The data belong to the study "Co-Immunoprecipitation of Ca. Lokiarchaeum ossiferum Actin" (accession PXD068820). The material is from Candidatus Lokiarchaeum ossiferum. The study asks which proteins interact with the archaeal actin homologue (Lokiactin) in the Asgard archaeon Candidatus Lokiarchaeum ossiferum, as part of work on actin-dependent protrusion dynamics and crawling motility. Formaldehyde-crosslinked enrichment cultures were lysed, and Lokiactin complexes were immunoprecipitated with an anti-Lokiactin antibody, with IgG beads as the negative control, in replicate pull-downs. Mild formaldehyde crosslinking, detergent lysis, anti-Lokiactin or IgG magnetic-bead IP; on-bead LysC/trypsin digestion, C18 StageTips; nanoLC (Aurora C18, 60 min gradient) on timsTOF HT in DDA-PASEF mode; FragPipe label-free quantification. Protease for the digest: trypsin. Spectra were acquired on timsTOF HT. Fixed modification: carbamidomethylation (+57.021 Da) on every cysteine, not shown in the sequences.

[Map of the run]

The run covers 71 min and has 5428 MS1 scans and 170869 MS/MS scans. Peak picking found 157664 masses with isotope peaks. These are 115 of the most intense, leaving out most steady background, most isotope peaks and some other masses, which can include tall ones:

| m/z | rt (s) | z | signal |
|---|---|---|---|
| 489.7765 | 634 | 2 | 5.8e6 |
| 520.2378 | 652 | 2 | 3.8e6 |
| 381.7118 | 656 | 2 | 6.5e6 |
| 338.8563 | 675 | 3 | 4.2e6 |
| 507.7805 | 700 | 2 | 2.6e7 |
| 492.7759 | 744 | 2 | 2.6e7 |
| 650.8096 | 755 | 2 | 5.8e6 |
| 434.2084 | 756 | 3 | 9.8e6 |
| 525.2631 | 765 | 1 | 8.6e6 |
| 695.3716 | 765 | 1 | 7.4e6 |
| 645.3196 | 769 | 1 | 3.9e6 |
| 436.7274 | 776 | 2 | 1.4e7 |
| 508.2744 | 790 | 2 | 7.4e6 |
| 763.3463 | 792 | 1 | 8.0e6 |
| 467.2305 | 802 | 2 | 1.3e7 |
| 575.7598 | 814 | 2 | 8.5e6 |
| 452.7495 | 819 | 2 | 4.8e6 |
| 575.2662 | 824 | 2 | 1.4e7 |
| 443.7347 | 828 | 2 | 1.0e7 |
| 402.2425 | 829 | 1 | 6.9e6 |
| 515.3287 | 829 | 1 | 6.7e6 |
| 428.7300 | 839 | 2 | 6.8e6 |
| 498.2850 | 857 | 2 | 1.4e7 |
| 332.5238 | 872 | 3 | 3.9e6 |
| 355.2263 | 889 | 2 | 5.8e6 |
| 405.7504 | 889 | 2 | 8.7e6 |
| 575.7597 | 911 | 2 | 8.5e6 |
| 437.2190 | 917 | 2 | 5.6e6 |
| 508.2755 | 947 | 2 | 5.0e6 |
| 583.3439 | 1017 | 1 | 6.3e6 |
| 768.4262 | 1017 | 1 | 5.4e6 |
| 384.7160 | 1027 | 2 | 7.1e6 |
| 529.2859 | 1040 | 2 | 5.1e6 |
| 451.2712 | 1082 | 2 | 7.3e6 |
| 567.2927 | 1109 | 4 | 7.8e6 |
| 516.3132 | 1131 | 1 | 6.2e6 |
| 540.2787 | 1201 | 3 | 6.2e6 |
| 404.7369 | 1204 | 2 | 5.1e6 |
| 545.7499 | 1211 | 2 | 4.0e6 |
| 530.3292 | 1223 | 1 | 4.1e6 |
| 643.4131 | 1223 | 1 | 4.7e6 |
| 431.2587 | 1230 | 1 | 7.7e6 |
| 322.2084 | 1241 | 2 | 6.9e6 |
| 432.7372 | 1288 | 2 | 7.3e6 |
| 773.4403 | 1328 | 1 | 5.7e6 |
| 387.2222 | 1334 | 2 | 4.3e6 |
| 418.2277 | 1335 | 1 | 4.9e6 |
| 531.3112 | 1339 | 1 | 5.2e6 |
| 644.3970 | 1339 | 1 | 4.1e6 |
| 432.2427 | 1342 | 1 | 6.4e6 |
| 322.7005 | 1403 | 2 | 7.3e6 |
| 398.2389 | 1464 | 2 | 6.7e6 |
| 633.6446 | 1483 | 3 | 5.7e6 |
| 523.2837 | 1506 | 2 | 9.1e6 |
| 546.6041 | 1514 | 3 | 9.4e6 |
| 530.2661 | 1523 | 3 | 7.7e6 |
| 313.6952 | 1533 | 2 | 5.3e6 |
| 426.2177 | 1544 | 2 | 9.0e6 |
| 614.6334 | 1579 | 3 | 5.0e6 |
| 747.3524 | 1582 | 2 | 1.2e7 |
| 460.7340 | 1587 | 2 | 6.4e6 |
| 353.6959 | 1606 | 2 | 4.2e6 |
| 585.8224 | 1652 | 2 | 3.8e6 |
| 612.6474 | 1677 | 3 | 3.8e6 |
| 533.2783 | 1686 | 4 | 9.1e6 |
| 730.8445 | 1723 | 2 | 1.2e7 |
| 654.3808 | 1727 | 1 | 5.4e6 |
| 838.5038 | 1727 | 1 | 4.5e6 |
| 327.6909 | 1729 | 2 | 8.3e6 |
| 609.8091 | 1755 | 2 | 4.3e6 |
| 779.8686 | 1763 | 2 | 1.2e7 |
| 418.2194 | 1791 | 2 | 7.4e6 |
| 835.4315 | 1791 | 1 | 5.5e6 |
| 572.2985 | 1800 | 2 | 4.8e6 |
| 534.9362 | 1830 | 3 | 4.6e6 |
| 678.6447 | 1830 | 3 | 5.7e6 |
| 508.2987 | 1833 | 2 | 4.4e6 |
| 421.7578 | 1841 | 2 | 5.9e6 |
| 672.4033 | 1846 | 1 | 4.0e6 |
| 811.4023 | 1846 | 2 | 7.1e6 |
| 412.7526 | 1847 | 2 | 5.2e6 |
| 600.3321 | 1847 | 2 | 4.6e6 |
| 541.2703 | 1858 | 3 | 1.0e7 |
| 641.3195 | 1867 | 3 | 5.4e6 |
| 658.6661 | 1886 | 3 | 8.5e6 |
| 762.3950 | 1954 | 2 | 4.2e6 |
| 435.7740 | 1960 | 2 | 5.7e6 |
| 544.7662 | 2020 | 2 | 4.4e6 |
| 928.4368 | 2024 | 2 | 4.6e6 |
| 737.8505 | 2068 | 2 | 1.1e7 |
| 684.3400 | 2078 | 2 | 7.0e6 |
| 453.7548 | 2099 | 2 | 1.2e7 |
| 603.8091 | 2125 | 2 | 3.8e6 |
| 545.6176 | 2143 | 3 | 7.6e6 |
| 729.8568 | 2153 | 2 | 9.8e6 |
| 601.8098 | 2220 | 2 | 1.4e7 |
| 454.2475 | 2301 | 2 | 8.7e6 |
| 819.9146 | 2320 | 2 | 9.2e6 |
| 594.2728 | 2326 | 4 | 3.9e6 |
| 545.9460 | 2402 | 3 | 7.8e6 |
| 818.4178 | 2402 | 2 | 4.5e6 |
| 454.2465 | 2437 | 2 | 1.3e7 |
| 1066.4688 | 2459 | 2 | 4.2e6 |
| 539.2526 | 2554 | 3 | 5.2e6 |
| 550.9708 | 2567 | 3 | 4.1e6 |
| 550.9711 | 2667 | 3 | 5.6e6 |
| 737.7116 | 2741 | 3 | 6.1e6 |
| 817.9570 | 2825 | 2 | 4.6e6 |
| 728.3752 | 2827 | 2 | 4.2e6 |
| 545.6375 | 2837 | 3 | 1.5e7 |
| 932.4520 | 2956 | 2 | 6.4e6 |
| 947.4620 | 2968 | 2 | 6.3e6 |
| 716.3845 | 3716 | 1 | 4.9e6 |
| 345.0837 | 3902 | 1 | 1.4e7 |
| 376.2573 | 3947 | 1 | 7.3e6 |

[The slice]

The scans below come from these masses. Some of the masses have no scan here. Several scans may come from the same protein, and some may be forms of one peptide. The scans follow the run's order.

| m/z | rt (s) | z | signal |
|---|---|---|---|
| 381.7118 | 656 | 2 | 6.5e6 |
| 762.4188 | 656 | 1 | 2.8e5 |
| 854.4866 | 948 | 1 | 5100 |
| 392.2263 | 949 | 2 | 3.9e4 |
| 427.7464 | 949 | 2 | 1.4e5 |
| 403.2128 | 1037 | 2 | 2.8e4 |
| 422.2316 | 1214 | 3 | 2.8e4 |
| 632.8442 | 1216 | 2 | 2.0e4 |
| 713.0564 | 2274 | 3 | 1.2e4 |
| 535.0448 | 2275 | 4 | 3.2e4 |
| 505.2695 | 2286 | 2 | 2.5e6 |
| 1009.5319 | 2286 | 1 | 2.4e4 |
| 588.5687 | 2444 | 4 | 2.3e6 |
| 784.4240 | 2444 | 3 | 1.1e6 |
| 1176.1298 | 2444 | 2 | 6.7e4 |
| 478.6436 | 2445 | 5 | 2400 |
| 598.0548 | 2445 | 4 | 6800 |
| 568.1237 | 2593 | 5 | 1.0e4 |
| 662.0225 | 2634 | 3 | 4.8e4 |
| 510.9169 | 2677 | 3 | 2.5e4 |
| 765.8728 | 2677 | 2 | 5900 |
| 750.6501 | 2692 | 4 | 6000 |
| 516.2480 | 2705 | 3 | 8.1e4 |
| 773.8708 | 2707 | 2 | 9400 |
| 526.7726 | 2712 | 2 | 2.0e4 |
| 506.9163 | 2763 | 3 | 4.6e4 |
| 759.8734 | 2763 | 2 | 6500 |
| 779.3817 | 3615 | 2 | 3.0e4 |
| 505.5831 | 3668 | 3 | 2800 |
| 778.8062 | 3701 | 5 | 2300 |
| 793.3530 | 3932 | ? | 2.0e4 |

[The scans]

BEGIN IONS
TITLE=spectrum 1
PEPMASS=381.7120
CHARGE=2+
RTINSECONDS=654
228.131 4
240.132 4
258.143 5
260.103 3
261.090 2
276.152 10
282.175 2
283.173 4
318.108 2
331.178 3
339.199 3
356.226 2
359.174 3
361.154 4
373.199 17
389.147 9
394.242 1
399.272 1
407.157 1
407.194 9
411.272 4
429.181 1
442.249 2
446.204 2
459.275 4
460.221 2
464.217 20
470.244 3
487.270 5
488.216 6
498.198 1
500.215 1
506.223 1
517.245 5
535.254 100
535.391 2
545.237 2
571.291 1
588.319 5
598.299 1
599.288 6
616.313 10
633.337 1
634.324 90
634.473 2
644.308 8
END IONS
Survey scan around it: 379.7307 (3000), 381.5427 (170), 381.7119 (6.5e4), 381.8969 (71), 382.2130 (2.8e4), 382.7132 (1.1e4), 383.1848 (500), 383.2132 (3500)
Ions assigned: y2-H2O at 258.14, internal ME at 261.09, y2 at 276.15, b4-NH3 at 339.20, b4 at 356.23, internal VAGM at 359.17, precursor-NH3²⁺ at 373.20, internal AGME at 389.15, y3 at 407.19, y4-H2O at 446.20, a5 at 459.28, y4 at 464.22, b5-NH3 at 470.24, b5 at 487.27, y5-H2O at 517.25, y5 at 535.25, a6 at 588.32, b6-H2O at 598.30, b6-NH3 at 599.29, b6 at 616.31, y6 at 634.32
Top hit: KVAGMEK
Assignment confidence: confident, 99%

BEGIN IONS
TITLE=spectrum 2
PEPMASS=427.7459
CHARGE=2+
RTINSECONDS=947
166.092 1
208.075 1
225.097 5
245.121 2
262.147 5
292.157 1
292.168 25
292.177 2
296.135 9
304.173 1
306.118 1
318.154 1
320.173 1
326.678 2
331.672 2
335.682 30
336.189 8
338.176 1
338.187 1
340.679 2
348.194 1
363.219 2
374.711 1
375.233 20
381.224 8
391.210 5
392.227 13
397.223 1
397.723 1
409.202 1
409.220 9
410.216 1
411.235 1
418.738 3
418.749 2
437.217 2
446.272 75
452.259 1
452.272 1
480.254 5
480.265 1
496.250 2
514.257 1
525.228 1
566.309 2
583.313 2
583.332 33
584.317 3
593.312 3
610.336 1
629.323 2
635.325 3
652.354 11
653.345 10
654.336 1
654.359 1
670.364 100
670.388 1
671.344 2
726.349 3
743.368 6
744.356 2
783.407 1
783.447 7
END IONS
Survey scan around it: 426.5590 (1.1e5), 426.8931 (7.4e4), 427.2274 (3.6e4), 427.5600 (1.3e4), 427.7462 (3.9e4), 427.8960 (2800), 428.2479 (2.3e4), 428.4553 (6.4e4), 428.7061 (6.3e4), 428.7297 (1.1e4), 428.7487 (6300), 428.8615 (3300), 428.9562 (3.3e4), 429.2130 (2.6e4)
Ions assigned: internal SH at 225.10, y2-NH3 at 245.12, y2 at 262.15, y5²⁺ at 292.17, internal SHA at 296.14, y6-H2O²⁺ at 326.68, y6²⁺ at 335.68, y3 at 375.23, a4 at 381.22, b4-H2O at 391.21, y7²⁺ at 392.23, b4 at 409.22, precursor-H2O²⁺ at 418.74, y4 at 446.27, a5 at 452.26, b5 at 480.25, y5-NH3 at 566.31, y5 at 583.33, y6-H2O at 652.35, y6-NH3 at 653.35, y6 at 670.36, y7 at 783.45
Top hit: ALSHAISR
Assignment confidence: confident, 99%

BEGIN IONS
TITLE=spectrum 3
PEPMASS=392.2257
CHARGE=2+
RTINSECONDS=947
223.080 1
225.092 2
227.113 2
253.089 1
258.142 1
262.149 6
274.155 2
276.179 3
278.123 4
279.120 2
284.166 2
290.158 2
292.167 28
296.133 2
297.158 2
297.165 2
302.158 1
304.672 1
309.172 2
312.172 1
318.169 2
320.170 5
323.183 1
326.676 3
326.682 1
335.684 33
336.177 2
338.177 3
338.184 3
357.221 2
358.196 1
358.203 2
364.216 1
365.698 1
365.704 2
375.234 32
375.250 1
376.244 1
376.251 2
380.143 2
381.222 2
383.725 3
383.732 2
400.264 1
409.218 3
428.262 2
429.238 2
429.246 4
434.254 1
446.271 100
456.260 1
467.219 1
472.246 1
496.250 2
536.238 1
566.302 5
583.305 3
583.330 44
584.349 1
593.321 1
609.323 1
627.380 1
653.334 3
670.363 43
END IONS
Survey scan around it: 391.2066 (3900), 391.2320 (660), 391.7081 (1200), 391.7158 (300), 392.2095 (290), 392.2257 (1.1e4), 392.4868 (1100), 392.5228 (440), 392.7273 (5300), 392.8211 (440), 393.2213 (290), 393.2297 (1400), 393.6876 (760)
Compared with scan 2, the neutral mass is about 71.04 Da lighter. The two peak together, so the shorter may have broken off the longer in the ion source. The peaks in common include that scan's y2, y3, y4, y5, y5²⁺, y6 and y6²⁺. Shifted by that mass: scan 2's b4 to 338.18 (b3 here), b5 to 409.22 (b4 here).
Ions assigned: y2 at 262.15, internal SHA-H2O at 278.12, y5²⁺ at 292.17, internal SHA at 296.13, b3-H2O at 320.17, y6-H2O²⁺ at 326.68, y6²⁺ at 335.68, b3 at 338.18, y3-H2O at 357.22, y3 at 375.23, a4 at 381.22, b4 at 409.22, y4-H2O at 428.26, y4-NH3 at 429.25, y4 at 446.27, y5-NH3 at 566.30, y5 at 583.33, y6-NH3 at 653.33, y6 at 670.36
Top hit: LSHAISR
Assignment confidence: confident, 99%

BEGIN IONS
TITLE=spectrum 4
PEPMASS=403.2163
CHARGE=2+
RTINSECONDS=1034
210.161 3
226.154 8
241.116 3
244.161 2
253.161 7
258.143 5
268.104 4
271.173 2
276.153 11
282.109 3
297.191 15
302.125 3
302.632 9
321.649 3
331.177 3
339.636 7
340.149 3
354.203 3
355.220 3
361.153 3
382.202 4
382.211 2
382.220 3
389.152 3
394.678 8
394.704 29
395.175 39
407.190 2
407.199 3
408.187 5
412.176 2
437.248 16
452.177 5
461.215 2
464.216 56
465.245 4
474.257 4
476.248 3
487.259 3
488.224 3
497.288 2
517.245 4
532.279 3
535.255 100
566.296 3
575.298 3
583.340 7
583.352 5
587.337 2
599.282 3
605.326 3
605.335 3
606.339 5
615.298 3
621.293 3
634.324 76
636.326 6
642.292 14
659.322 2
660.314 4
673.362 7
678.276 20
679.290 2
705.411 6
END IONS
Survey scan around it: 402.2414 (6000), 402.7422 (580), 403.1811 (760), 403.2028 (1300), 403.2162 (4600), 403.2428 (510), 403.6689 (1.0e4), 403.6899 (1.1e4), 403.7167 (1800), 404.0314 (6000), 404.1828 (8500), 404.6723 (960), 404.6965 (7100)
Against scan 1, this peptide measures about 43.01 Da heavier. Recurring here: that scan's y2, y3, y4, y5 and y6. Shifted by that mass: that scan's b6 to 659.32.
Ions assigned: b2-H2O at 253.16, y2-H2O at 258.14, b2 at 271.17, y2 at 276.15, b6-NH3²⁺ at 321.65, b4-NH3 at 382.21, internal AGME at 389.15, precursor-NH3²⁺ at 394.70, y3 at 407.20, y4 at 464.22, y5-H2O at 517.25, y5 at 535.26, y6 at 634.32, b6-NH3 at 642.29, b6 at 659.32
Top hit: K(carb)VAGMEK
Assignment confidence: tentative, 50%
Alternatives: (carb)-KVAGMEK [doubtful, 35%]
Localization is not certain.

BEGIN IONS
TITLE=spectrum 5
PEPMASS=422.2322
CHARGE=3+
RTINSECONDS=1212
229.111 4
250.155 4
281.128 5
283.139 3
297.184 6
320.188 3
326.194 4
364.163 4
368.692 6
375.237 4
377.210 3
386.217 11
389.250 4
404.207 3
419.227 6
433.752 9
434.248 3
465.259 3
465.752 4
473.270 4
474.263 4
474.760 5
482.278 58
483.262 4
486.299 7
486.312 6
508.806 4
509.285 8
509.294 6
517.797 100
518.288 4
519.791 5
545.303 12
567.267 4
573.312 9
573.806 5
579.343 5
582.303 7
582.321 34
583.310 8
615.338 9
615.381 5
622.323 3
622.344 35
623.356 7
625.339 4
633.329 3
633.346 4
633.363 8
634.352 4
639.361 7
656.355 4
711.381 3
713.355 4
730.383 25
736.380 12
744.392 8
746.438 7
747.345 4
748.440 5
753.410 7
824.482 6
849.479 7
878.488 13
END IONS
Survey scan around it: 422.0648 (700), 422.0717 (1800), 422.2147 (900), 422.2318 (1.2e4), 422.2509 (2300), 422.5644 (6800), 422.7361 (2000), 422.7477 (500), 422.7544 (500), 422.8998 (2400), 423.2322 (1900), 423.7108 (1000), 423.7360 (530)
Ions assigned: y5²⁺ at 320.19, y6-NH3²⁺ at 368.69, y6²⁺ at 377.21, y3 at 386.22, y7²⁺ at 433.75, internal NPRP at 465.26, y8²⁺ at 482.28, y9-NH3²⁺ at 509.29, y9²⁺ at 517.80, y10-H2O²⁺ at 573.31, y10-NH3²⁺ at 573.81, y10²⁺ at 582.32, y5-NH3 at 622.34, y6-NH3 at 736.38, y6 at 753.41
Top hit: TEAPLNPRPNR
Assignment confidence: confident, 99%

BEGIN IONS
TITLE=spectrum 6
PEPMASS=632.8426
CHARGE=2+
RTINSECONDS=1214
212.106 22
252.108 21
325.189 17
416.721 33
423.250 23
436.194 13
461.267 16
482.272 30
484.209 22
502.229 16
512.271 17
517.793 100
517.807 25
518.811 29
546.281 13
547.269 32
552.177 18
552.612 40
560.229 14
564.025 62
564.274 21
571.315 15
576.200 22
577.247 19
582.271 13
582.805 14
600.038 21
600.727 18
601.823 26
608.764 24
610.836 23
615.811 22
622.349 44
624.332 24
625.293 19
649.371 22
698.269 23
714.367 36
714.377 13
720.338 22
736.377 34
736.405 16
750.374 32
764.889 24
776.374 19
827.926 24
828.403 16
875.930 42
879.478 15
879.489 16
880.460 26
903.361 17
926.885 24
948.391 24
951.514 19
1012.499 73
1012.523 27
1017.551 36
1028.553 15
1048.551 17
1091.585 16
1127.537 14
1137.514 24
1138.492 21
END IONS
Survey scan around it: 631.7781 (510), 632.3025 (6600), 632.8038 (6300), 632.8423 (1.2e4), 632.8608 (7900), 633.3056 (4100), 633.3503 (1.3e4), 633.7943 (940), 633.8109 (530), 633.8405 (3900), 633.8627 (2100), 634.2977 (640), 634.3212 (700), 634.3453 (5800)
Ions assigned: y8²⁺ at 482.27, b5 at 512.27, y9²⁺ at 517.79, y5-NH3 at 622.35, precursor-NH3²⁺ at 624.33, y6-NH3 at 736.38, b8 at 879.48, y9-NH3 at 1017.55
Top hit: TEAPLNPRPNR
Assignment confidence: leaning, 70%
Alternatives: anything else [doubtful, 30%]

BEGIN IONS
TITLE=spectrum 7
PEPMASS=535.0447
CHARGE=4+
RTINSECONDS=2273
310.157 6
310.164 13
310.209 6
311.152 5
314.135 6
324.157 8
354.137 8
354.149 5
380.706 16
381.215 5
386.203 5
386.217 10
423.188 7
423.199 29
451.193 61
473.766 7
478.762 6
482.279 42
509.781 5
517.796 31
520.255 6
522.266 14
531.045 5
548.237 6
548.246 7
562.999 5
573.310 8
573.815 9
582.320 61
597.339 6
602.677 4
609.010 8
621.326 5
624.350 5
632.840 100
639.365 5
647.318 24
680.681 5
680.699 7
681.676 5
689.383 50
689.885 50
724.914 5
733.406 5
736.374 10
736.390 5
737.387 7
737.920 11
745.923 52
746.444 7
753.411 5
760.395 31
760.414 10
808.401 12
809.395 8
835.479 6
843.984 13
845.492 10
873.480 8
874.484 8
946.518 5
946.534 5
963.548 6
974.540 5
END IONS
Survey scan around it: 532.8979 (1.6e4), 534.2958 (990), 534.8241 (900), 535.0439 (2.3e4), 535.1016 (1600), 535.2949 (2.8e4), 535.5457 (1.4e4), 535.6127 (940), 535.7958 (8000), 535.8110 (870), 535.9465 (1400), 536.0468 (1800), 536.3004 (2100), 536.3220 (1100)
Compared with scan 5, the neutral mass is about 872.47 Da heavier. Recurring here: scan 5's y3, y6, y8²⁺, y9²⁺ and y10²⁺.
Ions assigned: b3 at 314.14, b6²⁺ at 324.16, b7²⁺ at 380.71, y3 at 386.22, a4 at 423.20, b4 at 451.19, y8-NH3²⁺ at 473.77, b9-H2O²⁺ at 478.76, y8²⁺ at 482.28, y9²⁺ at 517.80, b5 at 548.25, y15³⁺ at 563.00, y10-H2O²⁺ at 573.31, y10-NH3²⁺ at 573.82, y10²⁺ at 582.32, y11²⁺ at 632.84, y5 at 639.37, b6 at 647.32, y18³⁺ at 680.70, y12²⁺ at 689.38, y12²⁺ isotope at 689.89, y6-NH3 at 736.39, y13²⁺ at 745.92, y6 at 753.41, b7 at 760.40, y15-NH3²⁺ at 835.48, y15²⁺ at 843.98, a8 at 845.49, b8 at 873.48, b8 isotope at 874.48, y8-NH3 at 946.52, a9 at 946.53, y8 at 963.55, b9 at 974.54
Top hit: PSEHPVLLTEAPLNPRPNR
Assignment confidence: confident, 99%

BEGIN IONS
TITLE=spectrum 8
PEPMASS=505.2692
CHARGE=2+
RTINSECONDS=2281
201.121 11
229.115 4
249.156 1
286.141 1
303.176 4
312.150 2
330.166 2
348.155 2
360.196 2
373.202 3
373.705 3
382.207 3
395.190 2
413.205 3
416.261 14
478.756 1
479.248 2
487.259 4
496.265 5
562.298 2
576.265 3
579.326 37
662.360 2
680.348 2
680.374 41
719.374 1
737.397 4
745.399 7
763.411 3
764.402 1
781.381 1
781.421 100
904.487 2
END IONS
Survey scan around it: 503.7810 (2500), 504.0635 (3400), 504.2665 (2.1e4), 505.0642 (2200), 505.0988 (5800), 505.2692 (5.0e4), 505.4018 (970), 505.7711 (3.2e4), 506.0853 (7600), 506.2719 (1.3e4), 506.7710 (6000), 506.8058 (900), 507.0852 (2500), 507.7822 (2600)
Ions assigned: a2 at 201.12, b2 at 229.12, y2 at 303.18, b3 at 330.17, y6-H2O²⁺ at 382.21, b4-H2O at 413.21, y3 at 416.26, internal ITTY at 479.25, precursor-H2O²⁺ at 496.27, y4-NH3 at 562.30, b5-H2O at 576.27, y4 at 579.33, y5-H2O at 662.36, y5 at 680.37, y6-H2O at 763.41, y6-NH3 at 764.40, y6 at 781.42
Top hit: DITTYLQR
Assignment confidence: confident, 99%

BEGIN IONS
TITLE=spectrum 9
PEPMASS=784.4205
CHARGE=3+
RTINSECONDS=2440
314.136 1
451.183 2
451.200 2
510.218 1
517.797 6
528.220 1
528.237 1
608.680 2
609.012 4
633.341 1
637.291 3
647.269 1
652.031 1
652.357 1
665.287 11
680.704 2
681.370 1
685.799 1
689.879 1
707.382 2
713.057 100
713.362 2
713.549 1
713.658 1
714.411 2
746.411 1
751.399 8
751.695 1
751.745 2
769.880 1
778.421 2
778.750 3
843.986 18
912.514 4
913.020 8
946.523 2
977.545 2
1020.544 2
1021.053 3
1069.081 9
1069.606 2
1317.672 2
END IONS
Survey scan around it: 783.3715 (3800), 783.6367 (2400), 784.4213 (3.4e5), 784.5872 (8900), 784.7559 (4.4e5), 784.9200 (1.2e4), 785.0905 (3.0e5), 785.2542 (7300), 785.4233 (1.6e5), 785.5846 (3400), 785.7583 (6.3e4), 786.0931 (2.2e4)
Against scan 7, this peptide measures about 214.09 Da heavier. Shared peaks include scan 7's y9²⁺, y15²⁺ and y18³⁺. Moved by the same mass: scan 7's b3 to 528.24 (b5 here), b4 to 665.29 (b6 here).
Ions assigned: internal PSE at 314.14, b5-H2O at 510.22, y9²⁺ at 517.80, b5 at 528.24, a6 at 637.29, b6-H2O at 647.27, b6 at 665.29, y18³⁺ at 680.70, y19³⁺ at 713.06, y20³⁺ at 751.40, precursor-H2O³⁺ at 778.42, precursor-NH3³⁺ at 778.75, y15²⁺ at 843.99, y16²⁺ at 912.51, y16²⁺ isotope at 913.02, y8-NH3 at 946.52, y18²⁺ at 1020.54, y18²⁺ isotope at 1021.05, y19²⁺ at 1069.08, b12 at 1317.67
Top hit: VDPSEHPVLLTEAPLNPRPNR
Assignment confidence: fairly confident, 90%

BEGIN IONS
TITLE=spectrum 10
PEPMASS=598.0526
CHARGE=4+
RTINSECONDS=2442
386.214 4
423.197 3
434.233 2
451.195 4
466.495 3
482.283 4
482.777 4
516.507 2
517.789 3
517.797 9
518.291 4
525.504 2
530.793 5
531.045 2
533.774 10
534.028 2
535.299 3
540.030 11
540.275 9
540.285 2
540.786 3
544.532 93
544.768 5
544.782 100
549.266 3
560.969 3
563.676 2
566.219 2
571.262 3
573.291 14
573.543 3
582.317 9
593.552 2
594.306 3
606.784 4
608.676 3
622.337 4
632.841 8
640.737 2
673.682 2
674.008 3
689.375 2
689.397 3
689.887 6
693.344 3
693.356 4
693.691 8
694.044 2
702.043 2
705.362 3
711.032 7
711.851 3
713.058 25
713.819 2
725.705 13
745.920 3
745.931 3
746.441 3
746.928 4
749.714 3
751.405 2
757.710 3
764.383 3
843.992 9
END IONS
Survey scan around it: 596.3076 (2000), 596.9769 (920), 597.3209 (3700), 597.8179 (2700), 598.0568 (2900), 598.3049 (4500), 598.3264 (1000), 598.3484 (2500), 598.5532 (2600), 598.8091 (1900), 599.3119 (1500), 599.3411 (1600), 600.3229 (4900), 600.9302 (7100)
Relative to scan 9, the neutral mass is about 37.94 Da heavier. Recurring here: scan 9's y9²⁺, y15²⁺ and y19³⁺.
Ions assigned: y3 at 386.21, y8²⁺ at 482.28, y9²⁺ at 517.80, y10²⁺ at 582.32, precursor-H2O⁴⁺ at 593.55, y16³⁺ at 608.68, y5-NH3 at 622.34, y11²⁺ at 632.84, y12²⁺ at 689.38, y19³⁺ at 713.06, b13²⁺ at 713.82, y13²⁺ at 745.92, y15²⁺ at 843.99
Top hit: VDPSEHPVLLTEAPLNPRPNR with a calcium ion in place of two protons (+37.947 Da) (unlocalised)
Assignment confidence: fairly confident, 90%

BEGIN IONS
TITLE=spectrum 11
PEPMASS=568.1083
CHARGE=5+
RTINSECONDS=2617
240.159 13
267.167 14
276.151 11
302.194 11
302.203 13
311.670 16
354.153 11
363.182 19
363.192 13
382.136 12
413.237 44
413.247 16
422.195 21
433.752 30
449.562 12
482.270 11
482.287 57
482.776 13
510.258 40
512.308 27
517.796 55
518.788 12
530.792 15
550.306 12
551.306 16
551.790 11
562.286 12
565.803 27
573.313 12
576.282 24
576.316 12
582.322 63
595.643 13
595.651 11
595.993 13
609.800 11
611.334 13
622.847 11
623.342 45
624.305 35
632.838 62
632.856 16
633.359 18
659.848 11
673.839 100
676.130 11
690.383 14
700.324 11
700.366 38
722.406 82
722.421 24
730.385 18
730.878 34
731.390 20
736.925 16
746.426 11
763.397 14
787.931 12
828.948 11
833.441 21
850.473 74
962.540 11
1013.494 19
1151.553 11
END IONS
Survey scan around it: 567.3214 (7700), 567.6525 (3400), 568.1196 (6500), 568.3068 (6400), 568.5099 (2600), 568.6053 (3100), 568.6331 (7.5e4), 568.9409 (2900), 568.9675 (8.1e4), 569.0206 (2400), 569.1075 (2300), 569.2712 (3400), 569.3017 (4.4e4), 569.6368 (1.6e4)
Against scan 7, the neutral mass is about 699.36 Da heavier. Shared peaks include that scan's y8²⁺, y9²⁺, y10²⁺ and y11²⁺. Shifted by that mass, divided by the ion's charge: scan 7's b3 to 1013.49 (b9 here), b6²⁺ to 673.84 (b12²⁺ here), b7²⁺ to 730.39 (b13²⁺ here).
Ions assigned: y5-NH3²⁺ at 311.67, y7²⁺ at 433.75, b12³⁺ at 449.56, y8²⁺ at 482.27, y8²⁺ isotope at 482.78, y9²⁺ at 517.80, y10-H2O²⁺ at 573.31, y10²⁺ at 582.32, b11²⁺ at 624.31, y11²⁺ at 632.84, b12²⁺ at 673.84, b6 at 700.37, b13²⁺ at 730.39, y13-H2O²⁺ at 736.93, b15-NH3²⁺ at 828.95, b9 at 1013.49
Top hit: TDLRVDPSEHPVLLTEAPLNPRPNR
Assignment confidence: fairly confident, 90%

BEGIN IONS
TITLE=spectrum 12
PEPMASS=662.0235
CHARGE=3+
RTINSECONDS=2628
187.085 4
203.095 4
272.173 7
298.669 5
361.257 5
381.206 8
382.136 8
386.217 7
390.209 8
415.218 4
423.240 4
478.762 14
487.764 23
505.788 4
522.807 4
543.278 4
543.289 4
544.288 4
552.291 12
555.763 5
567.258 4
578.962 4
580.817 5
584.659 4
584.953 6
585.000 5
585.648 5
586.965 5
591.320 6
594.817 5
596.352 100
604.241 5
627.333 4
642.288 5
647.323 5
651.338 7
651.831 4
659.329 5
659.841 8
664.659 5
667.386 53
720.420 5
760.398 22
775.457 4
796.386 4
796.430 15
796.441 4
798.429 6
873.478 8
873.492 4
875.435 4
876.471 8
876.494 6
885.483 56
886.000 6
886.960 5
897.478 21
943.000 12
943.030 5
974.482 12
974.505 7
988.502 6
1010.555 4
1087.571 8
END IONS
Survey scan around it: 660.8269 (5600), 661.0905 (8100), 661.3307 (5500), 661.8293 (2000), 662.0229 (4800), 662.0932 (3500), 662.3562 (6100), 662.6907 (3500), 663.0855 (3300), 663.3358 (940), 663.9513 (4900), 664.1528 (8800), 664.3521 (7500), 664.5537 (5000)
Ions assigned: y2 at 272.17, y3 at 386.22, y7-NH3²⁺ at 390.21, internal LTEA at 415.22, y9²⁺ at 505.79, b10²⁺ at 544.29, b11²⁺ at 594.82, y5 at 596.35, b12²⁺ at 659.33, y6 at 667.39, y7 at 796.43, y16-H2O²⁺ at 876.47, y16²⁺ at 885.48, y8 at 897.48, y17²⁺ at 943.00, b9 at 974.51, y9 at 1010.56, b10 at 1087.57
Top hit: VDPSEHPVLLTEAPLNPR
Assignment confidence: confident, 99%

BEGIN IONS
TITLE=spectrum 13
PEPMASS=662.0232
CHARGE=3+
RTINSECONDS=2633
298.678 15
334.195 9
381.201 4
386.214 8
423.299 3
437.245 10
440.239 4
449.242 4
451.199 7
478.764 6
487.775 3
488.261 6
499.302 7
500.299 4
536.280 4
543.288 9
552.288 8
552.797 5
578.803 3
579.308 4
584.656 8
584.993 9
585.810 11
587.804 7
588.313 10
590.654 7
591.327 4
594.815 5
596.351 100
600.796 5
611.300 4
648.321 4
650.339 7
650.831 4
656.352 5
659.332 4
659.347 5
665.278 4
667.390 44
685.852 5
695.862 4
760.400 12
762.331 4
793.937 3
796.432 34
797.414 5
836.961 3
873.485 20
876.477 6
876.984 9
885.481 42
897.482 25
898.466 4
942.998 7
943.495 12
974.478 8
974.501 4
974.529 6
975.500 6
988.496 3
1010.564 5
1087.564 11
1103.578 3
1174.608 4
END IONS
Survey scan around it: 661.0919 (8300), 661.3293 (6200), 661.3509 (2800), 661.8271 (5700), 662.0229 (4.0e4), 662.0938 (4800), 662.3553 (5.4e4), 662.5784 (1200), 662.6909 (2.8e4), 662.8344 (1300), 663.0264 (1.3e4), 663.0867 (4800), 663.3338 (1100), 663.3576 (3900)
The same precursor as scan 12 and at about the same time. The peaks in common include scan 12's y3, y5, y6, y7, y8, y9, y16²⁺ and y17²⁺.
Ions assigned: y5²⁺ at 298.68, y6²⁺ at 334.20, y3 at 386.21, internal PVLL at 423.30, y8-H2O²⁺ at 440.24, y8²⁺ at 449.24, y4 at 499.30, b11-H2O²⁺ at 585.81, y16³⁺ at 590.65, b11²⁺ at 594.82, y5 at 596.35, b12-H2O²⁺ at 650.34, precursor-NH3³⁺ at 656.35, b12²⁺ at 659.33, b6 at 665.28, y6 at 667.39, b13-H2O²⁺ at 685.85, b7 at 762.33, y7 at 796.43, y15²⁺ at 836.96, y16-H2O²⁺ at 876.48, y16-NH3²⁺ at 876.98, y16²⁺ at 885.48, y8 at 897.48, y17²⁺ at 943.00, y17²⁺ isotope at 943.50, b9 at 974.50, y9 at 1010.56, b10 at 1087.56
Top hit: VDPSEHPVLLTEAPLNPR
Assignment confidence: confident, 99%

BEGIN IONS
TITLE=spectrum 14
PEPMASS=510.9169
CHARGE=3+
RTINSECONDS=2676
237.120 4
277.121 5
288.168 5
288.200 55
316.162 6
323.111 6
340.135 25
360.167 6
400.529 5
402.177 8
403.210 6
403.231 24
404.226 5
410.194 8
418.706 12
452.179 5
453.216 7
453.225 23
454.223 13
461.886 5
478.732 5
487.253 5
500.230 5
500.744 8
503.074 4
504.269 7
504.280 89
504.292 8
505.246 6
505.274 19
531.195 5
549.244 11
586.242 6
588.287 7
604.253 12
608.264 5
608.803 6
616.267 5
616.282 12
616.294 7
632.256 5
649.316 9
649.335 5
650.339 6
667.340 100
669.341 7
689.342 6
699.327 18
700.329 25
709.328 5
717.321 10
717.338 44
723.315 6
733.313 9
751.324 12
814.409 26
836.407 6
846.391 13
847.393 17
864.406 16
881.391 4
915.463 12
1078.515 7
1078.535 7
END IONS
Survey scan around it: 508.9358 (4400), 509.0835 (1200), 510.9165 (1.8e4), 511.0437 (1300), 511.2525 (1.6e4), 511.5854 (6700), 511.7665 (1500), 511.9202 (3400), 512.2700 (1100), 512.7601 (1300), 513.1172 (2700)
Ions assigned: y2 at 288.20, y3 at 403.23, b3 at 453.23, y4-NH3 at 487.25, y4 at 504.28, precursor-NH3³⁺ at 505.25, internal WH(ox)YT at 604.25, b4 at 616.28, y9²⁺ at 616.29, y5-H2O at 649.34, y5 at 667.34, a5 at 689.34, b5-H2O at 699.33, y10-H2O²⁺ at 700.33, y10²⁺ at 709.33, b5 at 717.34, y6 at 814.41, a6 at 836.41, b6-H2O at 846.39, b6 at 864.41, y7 at 915.46, y8 at 1078.52
Top hit: IWH(ox)YTFYTDLR
Assignment confidence: tentative, 45%
Alternatives: IW(ox)HYTFYTDLR [doubtful, 30%]; anything else [doubtful, 25%]
Localization is not certain.

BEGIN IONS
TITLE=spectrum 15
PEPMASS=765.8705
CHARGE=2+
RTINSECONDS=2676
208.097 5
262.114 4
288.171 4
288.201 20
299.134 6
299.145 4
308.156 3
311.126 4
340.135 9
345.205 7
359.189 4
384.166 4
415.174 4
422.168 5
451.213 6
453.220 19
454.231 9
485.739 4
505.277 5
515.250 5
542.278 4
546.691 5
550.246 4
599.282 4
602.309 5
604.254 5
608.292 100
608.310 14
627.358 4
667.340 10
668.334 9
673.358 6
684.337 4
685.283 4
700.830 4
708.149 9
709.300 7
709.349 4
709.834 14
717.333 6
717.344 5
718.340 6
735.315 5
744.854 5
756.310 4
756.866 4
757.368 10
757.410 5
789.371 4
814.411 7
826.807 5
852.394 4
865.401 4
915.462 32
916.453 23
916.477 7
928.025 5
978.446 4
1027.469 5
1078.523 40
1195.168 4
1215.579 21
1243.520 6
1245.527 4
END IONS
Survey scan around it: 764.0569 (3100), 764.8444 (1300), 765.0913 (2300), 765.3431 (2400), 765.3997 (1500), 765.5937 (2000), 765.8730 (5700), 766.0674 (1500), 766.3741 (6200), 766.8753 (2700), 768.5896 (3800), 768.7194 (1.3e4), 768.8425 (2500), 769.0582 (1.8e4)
Ions assigned: a2 at 288.17, y2 at 288.20, b3 at 453.22, y9-H2O²⁺ at 599.28, internal W(ox)HYT at 604.25, y9²⁺ at 608.29, y5 at 667.34, y10-NH3²⁺ at 700.83, b5 at 717.33, precursor-H2O²⁺ at 756.87, precursor-NH3²⁺ at 757.37, y6 at 814.41, y7 at 915.46, b7 at 1027.47, y8 at 1078.52, y9 at 1215.58, b9 at 1243.52
Top hit: IW(ox)HYTFYTDLR
Assignment confidence: leaning, 75%
Alternatives: anything else [doubtful, 25%]

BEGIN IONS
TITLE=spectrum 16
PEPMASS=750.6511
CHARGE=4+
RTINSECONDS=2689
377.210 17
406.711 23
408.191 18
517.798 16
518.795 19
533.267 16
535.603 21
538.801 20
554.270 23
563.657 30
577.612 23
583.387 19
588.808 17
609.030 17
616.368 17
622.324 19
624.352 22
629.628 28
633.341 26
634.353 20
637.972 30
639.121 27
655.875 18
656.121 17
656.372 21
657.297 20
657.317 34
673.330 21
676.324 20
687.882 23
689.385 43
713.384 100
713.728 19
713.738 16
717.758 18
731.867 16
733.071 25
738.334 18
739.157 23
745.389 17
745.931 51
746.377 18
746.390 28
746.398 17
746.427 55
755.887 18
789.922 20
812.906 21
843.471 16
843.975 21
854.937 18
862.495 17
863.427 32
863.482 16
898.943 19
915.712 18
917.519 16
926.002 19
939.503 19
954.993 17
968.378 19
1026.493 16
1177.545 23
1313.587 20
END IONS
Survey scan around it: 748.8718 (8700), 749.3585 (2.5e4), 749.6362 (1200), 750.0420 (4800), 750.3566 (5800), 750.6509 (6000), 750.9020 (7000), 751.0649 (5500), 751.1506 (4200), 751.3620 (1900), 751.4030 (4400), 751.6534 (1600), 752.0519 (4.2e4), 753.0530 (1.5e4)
Relative to scan 7, this peptide measures about 862.43 Da heavier. Shared peaks include scan 7's y9²⁺, y12²⁺, y13²⁺ and y15²⁺.
Ions assigned: y6²⁺ at 377.21, y9²⁺ at 517.80, b11²⁺ at 657.32, y12²⁺ at 689.39, y13²⁺ at 745.93, b13-H2O²⁺ at 746.38, precursor-NH3⁴⁺ at 746.39, y15²⁺ at 843.98, b7 at 863.43
Top hit: YTDLRVDPSEHPVLLTEAPLNPRPNR
Assignment confidence: tentative, 60%
Alternatives: anything else [tentative, 40%]

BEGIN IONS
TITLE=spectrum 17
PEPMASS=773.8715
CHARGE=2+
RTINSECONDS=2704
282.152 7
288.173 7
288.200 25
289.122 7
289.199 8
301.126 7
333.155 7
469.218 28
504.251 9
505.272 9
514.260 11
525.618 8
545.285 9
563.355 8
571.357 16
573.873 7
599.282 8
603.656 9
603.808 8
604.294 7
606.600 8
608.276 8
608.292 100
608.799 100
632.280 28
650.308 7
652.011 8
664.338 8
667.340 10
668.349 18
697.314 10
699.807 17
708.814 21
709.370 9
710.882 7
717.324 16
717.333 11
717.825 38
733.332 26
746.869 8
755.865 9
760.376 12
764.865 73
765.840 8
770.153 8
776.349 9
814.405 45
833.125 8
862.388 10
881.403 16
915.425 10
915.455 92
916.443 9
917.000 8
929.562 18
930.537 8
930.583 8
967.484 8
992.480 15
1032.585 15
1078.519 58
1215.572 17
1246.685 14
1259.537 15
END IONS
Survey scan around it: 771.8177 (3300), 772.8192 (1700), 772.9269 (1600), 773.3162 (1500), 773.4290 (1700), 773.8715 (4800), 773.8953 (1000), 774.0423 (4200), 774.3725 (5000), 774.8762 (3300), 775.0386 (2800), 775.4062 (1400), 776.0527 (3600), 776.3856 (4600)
Ions assigned: y2 at 288.20, internal HY at 301.13, b3 at 469.22, y9-H2O²⁺ at 599.28, y9²⁺ at 608.29, y9²⁺ isotope at 608.80, b4 at 632.28, y5-NH3 at 650.31, y5 at 667.34, y10-NH3²⁺ at 708.81, y10²⁺ at 717.32, b5 at 733.33, precursor-H2O²⁺ at 764.87, y6 at 814.41, b6-H2O at 862.39, y7 at 915.46, y8 at 1078.52, y9 at 1215.57, b9 at 1259.54
Top hit: IW(diox)HYTFYTDLR
Assignment confidence: fairly confident, 90%

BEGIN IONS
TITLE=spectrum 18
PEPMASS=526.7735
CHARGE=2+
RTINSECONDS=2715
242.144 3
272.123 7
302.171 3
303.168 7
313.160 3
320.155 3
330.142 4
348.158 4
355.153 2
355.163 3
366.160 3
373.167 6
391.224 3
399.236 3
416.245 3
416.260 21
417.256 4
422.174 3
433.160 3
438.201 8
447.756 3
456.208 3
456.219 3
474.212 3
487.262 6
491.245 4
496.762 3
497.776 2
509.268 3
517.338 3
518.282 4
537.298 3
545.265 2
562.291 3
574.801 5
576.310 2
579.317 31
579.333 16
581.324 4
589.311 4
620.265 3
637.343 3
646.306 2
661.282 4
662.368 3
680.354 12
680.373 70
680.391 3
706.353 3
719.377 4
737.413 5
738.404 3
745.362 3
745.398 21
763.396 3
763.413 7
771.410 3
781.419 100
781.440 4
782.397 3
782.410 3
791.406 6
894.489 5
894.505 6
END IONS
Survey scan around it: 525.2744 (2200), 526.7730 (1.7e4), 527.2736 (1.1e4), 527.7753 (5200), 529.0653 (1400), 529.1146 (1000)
Relative to scan 8, the neutral mass is about 43.01 Da heavier. Recurring here: scan 8's y3, y4, y5 and y6. Moved by the same mass: that scan's b2 to 272.12, b3 to 373.17.
Ions assigned: b2 at 272.12, b3-H2O at 355.16, b3 at 373.17, y3-NH3 at 399.24, y3 at 416.26, y7²⁺ at 447.76, b4-H2O at 456.21, b4 at 474.21, y4-NH3 at 562.29, y4 at 579.32, y5-H2O at 662.37, y5 at 680.37, y6-H2O at 763.41, y6 at 781.42, y7 at 894.51
Top hit: (carb)-DITTYLQR
Assignment confidence: fairly confident, 85%
Alternatives: anything else [doubtful, 15%]

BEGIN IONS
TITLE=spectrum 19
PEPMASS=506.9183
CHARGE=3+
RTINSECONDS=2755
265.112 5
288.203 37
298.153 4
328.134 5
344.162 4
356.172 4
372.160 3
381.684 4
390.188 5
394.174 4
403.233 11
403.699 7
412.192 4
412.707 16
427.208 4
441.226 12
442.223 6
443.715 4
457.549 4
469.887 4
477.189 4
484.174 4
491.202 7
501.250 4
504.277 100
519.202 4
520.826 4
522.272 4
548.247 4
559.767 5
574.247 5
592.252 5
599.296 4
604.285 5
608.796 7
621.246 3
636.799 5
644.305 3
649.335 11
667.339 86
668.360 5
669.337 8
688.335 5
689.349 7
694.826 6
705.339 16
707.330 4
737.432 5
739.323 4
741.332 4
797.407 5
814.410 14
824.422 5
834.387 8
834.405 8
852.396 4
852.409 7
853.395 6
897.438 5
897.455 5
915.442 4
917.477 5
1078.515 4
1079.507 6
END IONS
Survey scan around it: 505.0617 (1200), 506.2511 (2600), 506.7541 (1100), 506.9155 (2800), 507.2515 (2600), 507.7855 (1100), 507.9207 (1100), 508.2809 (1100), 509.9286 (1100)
Against scan 17, the neutral mass is about 28.00 Da lighter. The peaks in common include that scan's y2, y5, y6, y7 and y8. Shifted by that mass: that scan's b3 to 441.23, b4 to 604.29, b5 to 705.34.
Ions assigned: y2 at 288.20, b5-H2O²⁺ at 344.16, y3 at 403.23, b3 at 441.23, internal W(kyn)HY at 491.20, precursor-NH3³⁺ at 501.25, y4 at 504.28, internal W(kyn)HYT at 592.25, y9-H2O²⁺ at 599.30, b4 at 604.29, y5-H2O at 649.34, y5 at 667.34, y10-NH3²⁺ at 694.83, b5 at 705.34, y6 at 814.41, b6-H2O at 834.39, b6 at 852.41, y7-H2O at 897.44, y7 at 915.44, y8 at 1078.52
Top hit: IW(kyn)HYTFYTDLR
Assignment confidence: fairly confident, 85%
Alternatives: anything else [doubtful, 15%]

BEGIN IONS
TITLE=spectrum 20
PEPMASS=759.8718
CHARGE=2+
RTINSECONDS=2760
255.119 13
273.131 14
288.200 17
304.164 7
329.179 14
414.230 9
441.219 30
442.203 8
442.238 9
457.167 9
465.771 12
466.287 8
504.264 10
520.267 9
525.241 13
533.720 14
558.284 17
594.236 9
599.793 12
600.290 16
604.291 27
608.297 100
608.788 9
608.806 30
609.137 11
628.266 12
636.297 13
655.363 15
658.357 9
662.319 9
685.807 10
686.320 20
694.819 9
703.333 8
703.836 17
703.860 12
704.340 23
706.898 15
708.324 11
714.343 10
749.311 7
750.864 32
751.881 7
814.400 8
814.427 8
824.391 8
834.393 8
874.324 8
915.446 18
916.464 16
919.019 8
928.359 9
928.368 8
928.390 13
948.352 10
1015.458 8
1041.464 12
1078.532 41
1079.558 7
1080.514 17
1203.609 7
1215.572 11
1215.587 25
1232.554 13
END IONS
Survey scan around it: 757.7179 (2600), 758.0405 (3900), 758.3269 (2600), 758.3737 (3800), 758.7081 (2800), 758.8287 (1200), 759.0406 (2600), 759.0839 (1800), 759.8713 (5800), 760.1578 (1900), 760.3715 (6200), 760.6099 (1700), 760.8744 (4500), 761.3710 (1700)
Same neutral mass as scan 19, in a different charge state and at about the same time. The peaks in common include scan 19's b3, b4, y2, y6, y7 and y8.
Ions assigned: y2 at 288.20, b2 at 304.16, b3 at 441.22, b4 at 604.29, y9²⁺ at 608.30, y10-NH3²⁺ at 694.82, y10²⁺ at 703.33, precursor-H2O²⁺ at 750.86, y6 at 814.40, b6-H2O at 834.39, y7 at 915.45, b7 at 1015.46, y8 at 1078.53, y9 at 1215.57
Top hit: IW(kyn)HYTFYTDLR
Assignment confidence: fairly confident, 90%

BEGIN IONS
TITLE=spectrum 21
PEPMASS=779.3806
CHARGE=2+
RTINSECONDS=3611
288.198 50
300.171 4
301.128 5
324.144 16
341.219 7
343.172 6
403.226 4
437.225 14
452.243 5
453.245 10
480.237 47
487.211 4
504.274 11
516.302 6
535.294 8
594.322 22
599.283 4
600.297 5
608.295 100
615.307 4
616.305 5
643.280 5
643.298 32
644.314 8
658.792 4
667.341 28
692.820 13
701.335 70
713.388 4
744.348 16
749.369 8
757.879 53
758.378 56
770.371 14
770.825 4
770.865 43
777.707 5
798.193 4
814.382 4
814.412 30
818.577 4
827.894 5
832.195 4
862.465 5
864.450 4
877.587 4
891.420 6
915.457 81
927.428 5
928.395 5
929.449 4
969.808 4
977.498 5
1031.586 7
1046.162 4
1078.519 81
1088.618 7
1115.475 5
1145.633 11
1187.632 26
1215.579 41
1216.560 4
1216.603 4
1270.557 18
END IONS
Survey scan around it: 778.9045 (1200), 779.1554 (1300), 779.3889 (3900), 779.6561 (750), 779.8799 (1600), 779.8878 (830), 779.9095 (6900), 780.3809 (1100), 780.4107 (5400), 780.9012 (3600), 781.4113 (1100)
Compared with scan 17, this peptide measures about 11.02 Da heavier. Shared peaks include that scan's y2, y5, y6, y7, y8, y9 and y9²⁺. Shifted by that mass: scan 17's b3 to 480.24, b4 to 643.30, b5 to 744.35, b9 to 1270.56.
Ions assigned: y2 at 288.20, internal HY at 301.13, internal WH at 324.14, b2 at 343.17, y3 at 403.23, a3 at 452.24, b3 at 480.24, internal WHY at 487.21, y4 at 504.27, y9-H2O²⁺ at 599.28, y9²⁺ at 608.30, a4 at 615.31, b4 at 643.30, y5 at 667.34, y10-NH3²⁺ at 692.82, y10²⁺ at 701.34, b5 at 744.35, precursor-H2O²⁺ at 770.37, precursor-NH3²⁺ at 770.87, y6 at 814.41, b6 at 891.42, y7 at 915.46, y8 at 1078.52, y9 at 1215.58, b9 at 1270.56
Top hit: (carb)-IWHYTFYTDLR
Assignment confidence: leaning, 80%
Alternatives: anything else [doubtful, 20%]

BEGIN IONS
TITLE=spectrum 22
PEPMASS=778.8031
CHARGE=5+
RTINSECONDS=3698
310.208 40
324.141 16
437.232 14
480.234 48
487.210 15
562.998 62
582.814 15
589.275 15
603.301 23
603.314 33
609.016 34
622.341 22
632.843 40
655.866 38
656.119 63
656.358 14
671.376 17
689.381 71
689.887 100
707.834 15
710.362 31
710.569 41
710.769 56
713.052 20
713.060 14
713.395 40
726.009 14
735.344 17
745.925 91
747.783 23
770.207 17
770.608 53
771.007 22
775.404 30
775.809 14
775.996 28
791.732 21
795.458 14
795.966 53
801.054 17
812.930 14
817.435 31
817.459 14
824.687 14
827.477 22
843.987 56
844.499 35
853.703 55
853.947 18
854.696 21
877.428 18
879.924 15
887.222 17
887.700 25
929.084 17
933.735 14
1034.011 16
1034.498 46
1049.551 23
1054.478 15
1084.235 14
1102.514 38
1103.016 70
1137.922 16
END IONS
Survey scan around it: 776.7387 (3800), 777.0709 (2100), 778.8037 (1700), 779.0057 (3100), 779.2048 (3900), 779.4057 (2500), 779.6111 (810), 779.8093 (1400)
Ions assigned: no assignments
Top hit: none found

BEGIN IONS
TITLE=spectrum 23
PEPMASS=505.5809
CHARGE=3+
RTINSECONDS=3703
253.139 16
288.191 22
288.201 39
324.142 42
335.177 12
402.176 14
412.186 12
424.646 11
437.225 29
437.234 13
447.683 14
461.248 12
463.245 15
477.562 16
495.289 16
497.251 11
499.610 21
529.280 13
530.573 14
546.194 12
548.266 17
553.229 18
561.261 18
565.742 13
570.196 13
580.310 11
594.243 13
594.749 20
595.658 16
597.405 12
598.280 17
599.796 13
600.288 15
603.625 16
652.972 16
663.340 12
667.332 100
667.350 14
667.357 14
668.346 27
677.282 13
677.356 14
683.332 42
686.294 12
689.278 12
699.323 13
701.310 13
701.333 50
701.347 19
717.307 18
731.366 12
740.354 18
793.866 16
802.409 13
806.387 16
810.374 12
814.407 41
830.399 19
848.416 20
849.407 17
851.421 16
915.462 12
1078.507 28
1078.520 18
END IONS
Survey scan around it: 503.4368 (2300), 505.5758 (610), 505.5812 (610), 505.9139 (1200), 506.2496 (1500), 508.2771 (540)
Against scan 20, this peptide measures about 4.01 Da lighter. Recurring here: scan 20's y2, y6, y7 and y8. Moved by the same mass, divided by the ion's charge: that scan's b4 to 600.29, y10²⁺ to 701.33.
Ions assigned: y2 at 288.20, internal HYT at 402.18, internal YTF at 412.19, b3 at 437.23, b4 at 600.29, y5 at 667.35, b5-H2O at 683.33, y10²⁺ at 701.33, b5 at 701.35, y6 at 814.41, b6-H2O at 830.40, b6 at 848.42, y7 at 915.46, y8 at 1078.52
Top hit: IWHYTFYTDLR
Assignment confidence: confident, 98%

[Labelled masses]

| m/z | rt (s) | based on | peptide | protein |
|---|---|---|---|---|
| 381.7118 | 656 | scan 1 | KVAGMEK | Actin, cytoplasmic 2 (A0ABY6HUK8) |
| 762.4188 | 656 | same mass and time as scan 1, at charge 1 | KVAGMEK | Actin, cytoplasmic 2 (A0ABY6HUK8) |
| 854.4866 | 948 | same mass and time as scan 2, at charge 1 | ALSHAISR | Actin, cytoplasmic 2 (A0ABY6HUK8) |
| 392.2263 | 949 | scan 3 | LSHAISR | Actin, cytoplasmic 2 (A0ABY6HUK8) |
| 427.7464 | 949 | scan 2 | ALSHAISR | Actin, cytoplasmic 2 (A0ABY6HUK8) |
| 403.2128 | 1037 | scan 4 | K(carb)VAGMEK (site uncertain) | Actin, cytoplasmic 2 (A0ABY6HUK8) |
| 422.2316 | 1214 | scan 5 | TEAPLNPRPNR | Actin, cytoplasmic 2 (A0ABY6HUK8) |
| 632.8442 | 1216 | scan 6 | TEAPLNPRPNR (uncertain) | Actin, cytoplasmic 2 (A0ABY6HUK8), if the peptide is right |
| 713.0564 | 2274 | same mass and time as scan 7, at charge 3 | PSEHPVLLTEAPLNPRPNR | Actin, cytoplasmic 2 (A0ABY6HUK8) |
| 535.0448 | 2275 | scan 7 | PSEHPVLLTEAPLNPRPNR | Actin, cytoplasmic 2 (A0ABY6HUK8) |
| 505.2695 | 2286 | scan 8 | DITTYLQR | Actin, cytoplasmic 2 (A0ABY6HUK8) |
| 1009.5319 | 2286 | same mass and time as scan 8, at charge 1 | DITTYLQR | Actin, cytoplasmic 2 (A0ABY6HUK8) |
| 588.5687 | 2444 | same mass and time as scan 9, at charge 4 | VDPSEHPVLLTEAPLNPRPNR | Actin, cytoplasmic 2 (A0ABY6HUK8) |
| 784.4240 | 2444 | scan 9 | VDPSEHPVLLTEAPLNPRPNR | Actin, cytoplasmic 2 (A0ABY6HUK8) |
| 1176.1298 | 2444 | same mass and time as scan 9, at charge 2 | VDPSEHPVLLTEAPLNPRPNR | Actin, cytoplasmic 2 (A0ABY6HUK8) |
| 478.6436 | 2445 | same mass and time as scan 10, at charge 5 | VDPSEHPVLLTEAPLNPRPNR with a calcium ion in place of two protons (+37.947 Da); the site is not settled | Actin, cytoplasmic 2 (A0ABY6HUK8) |
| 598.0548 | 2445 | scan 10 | VDPSEHPVLLTEAPLNPRPNR with a calcium ion in place of two protons (+37.947 Da); the site is not settled | Actin, cytoplasmic 2 (A0ABY6HUK8) |
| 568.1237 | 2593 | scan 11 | TDLRVDPSEHPVLLTEAPLNPRPNR | Actin, cytoplasmic 2 (A0ABY6HUK8) |
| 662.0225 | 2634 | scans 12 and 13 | VDPSEHPVLLTEAPLNPR | Actin, cytoplasmic 2 (A0ABY6HUK8) |
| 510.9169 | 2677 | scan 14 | IWH(ox)YTFYTDLR (only a guess) | Actin, cytoplasmic 2 (A0ABY6HUK8), if the peptide is right |
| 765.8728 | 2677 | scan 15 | IW(ox)HYTFYTDLR (uncertain) | Actin, cytoplasmic 2 (A0ABY6HUK8), if the peptide is right |
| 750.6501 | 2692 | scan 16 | YTDLRVDPSEHPVLLTEAPLNPRPNR (uncertain) | Actin, cytoplasmic 2 (A0ABY6HUK8), if the peptide is right |
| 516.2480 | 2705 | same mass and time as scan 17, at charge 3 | IW(diox)HYTFYTDLR | Actin, cytoplasmic 2 (A0ABY6HUK8) |
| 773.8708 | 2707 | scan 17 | IW(diox)HYTFYTDLR | Actin, cytoplasmic 2 (A0ABY6HUK8) |
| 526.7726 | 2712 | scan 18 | (carb)-DITTYLQR | Actin, cytoplasmic 2 (A0ABY6HUK8) |
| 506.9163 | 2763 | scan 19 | IW(kyn)HYTFYTDLR | Actin, cytoplasmic 2 (A0ABY6HUK8) |
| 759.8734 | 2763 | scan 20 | IW(kyn)HYTFYTDLR | Actin, cytoplasmic 2 (A0ABY6HUK8) |
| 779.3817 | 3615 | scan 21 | (carb)-IWHYTFYTDLR (uncertain) | Actin, cytoplasmic 2 (A0ABY6HUK8), if the peptide is right |
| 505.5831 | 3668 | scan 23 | IWHYTFYTDLR | Actin, cytoplasmic 2 (A0ABY6HUK8) |
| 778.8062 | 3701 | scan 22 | unknown | - |
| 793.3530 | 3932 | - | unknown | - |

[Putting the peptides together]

- Scans 1, 2, 3, 4, 5, 7, 8, 9, 10, 11, 12, 13, 17, 18, 19, 20 and 23: 10 peptides of Actin, cytoplasmic 2 (NEF87_003313, A0ABY6HUK8). These scans cover residues 88-119, 173-180, 187-194 and 235-241 of its 377 residues. Scans 6, 14, 15, 16 and 21 may belong here too.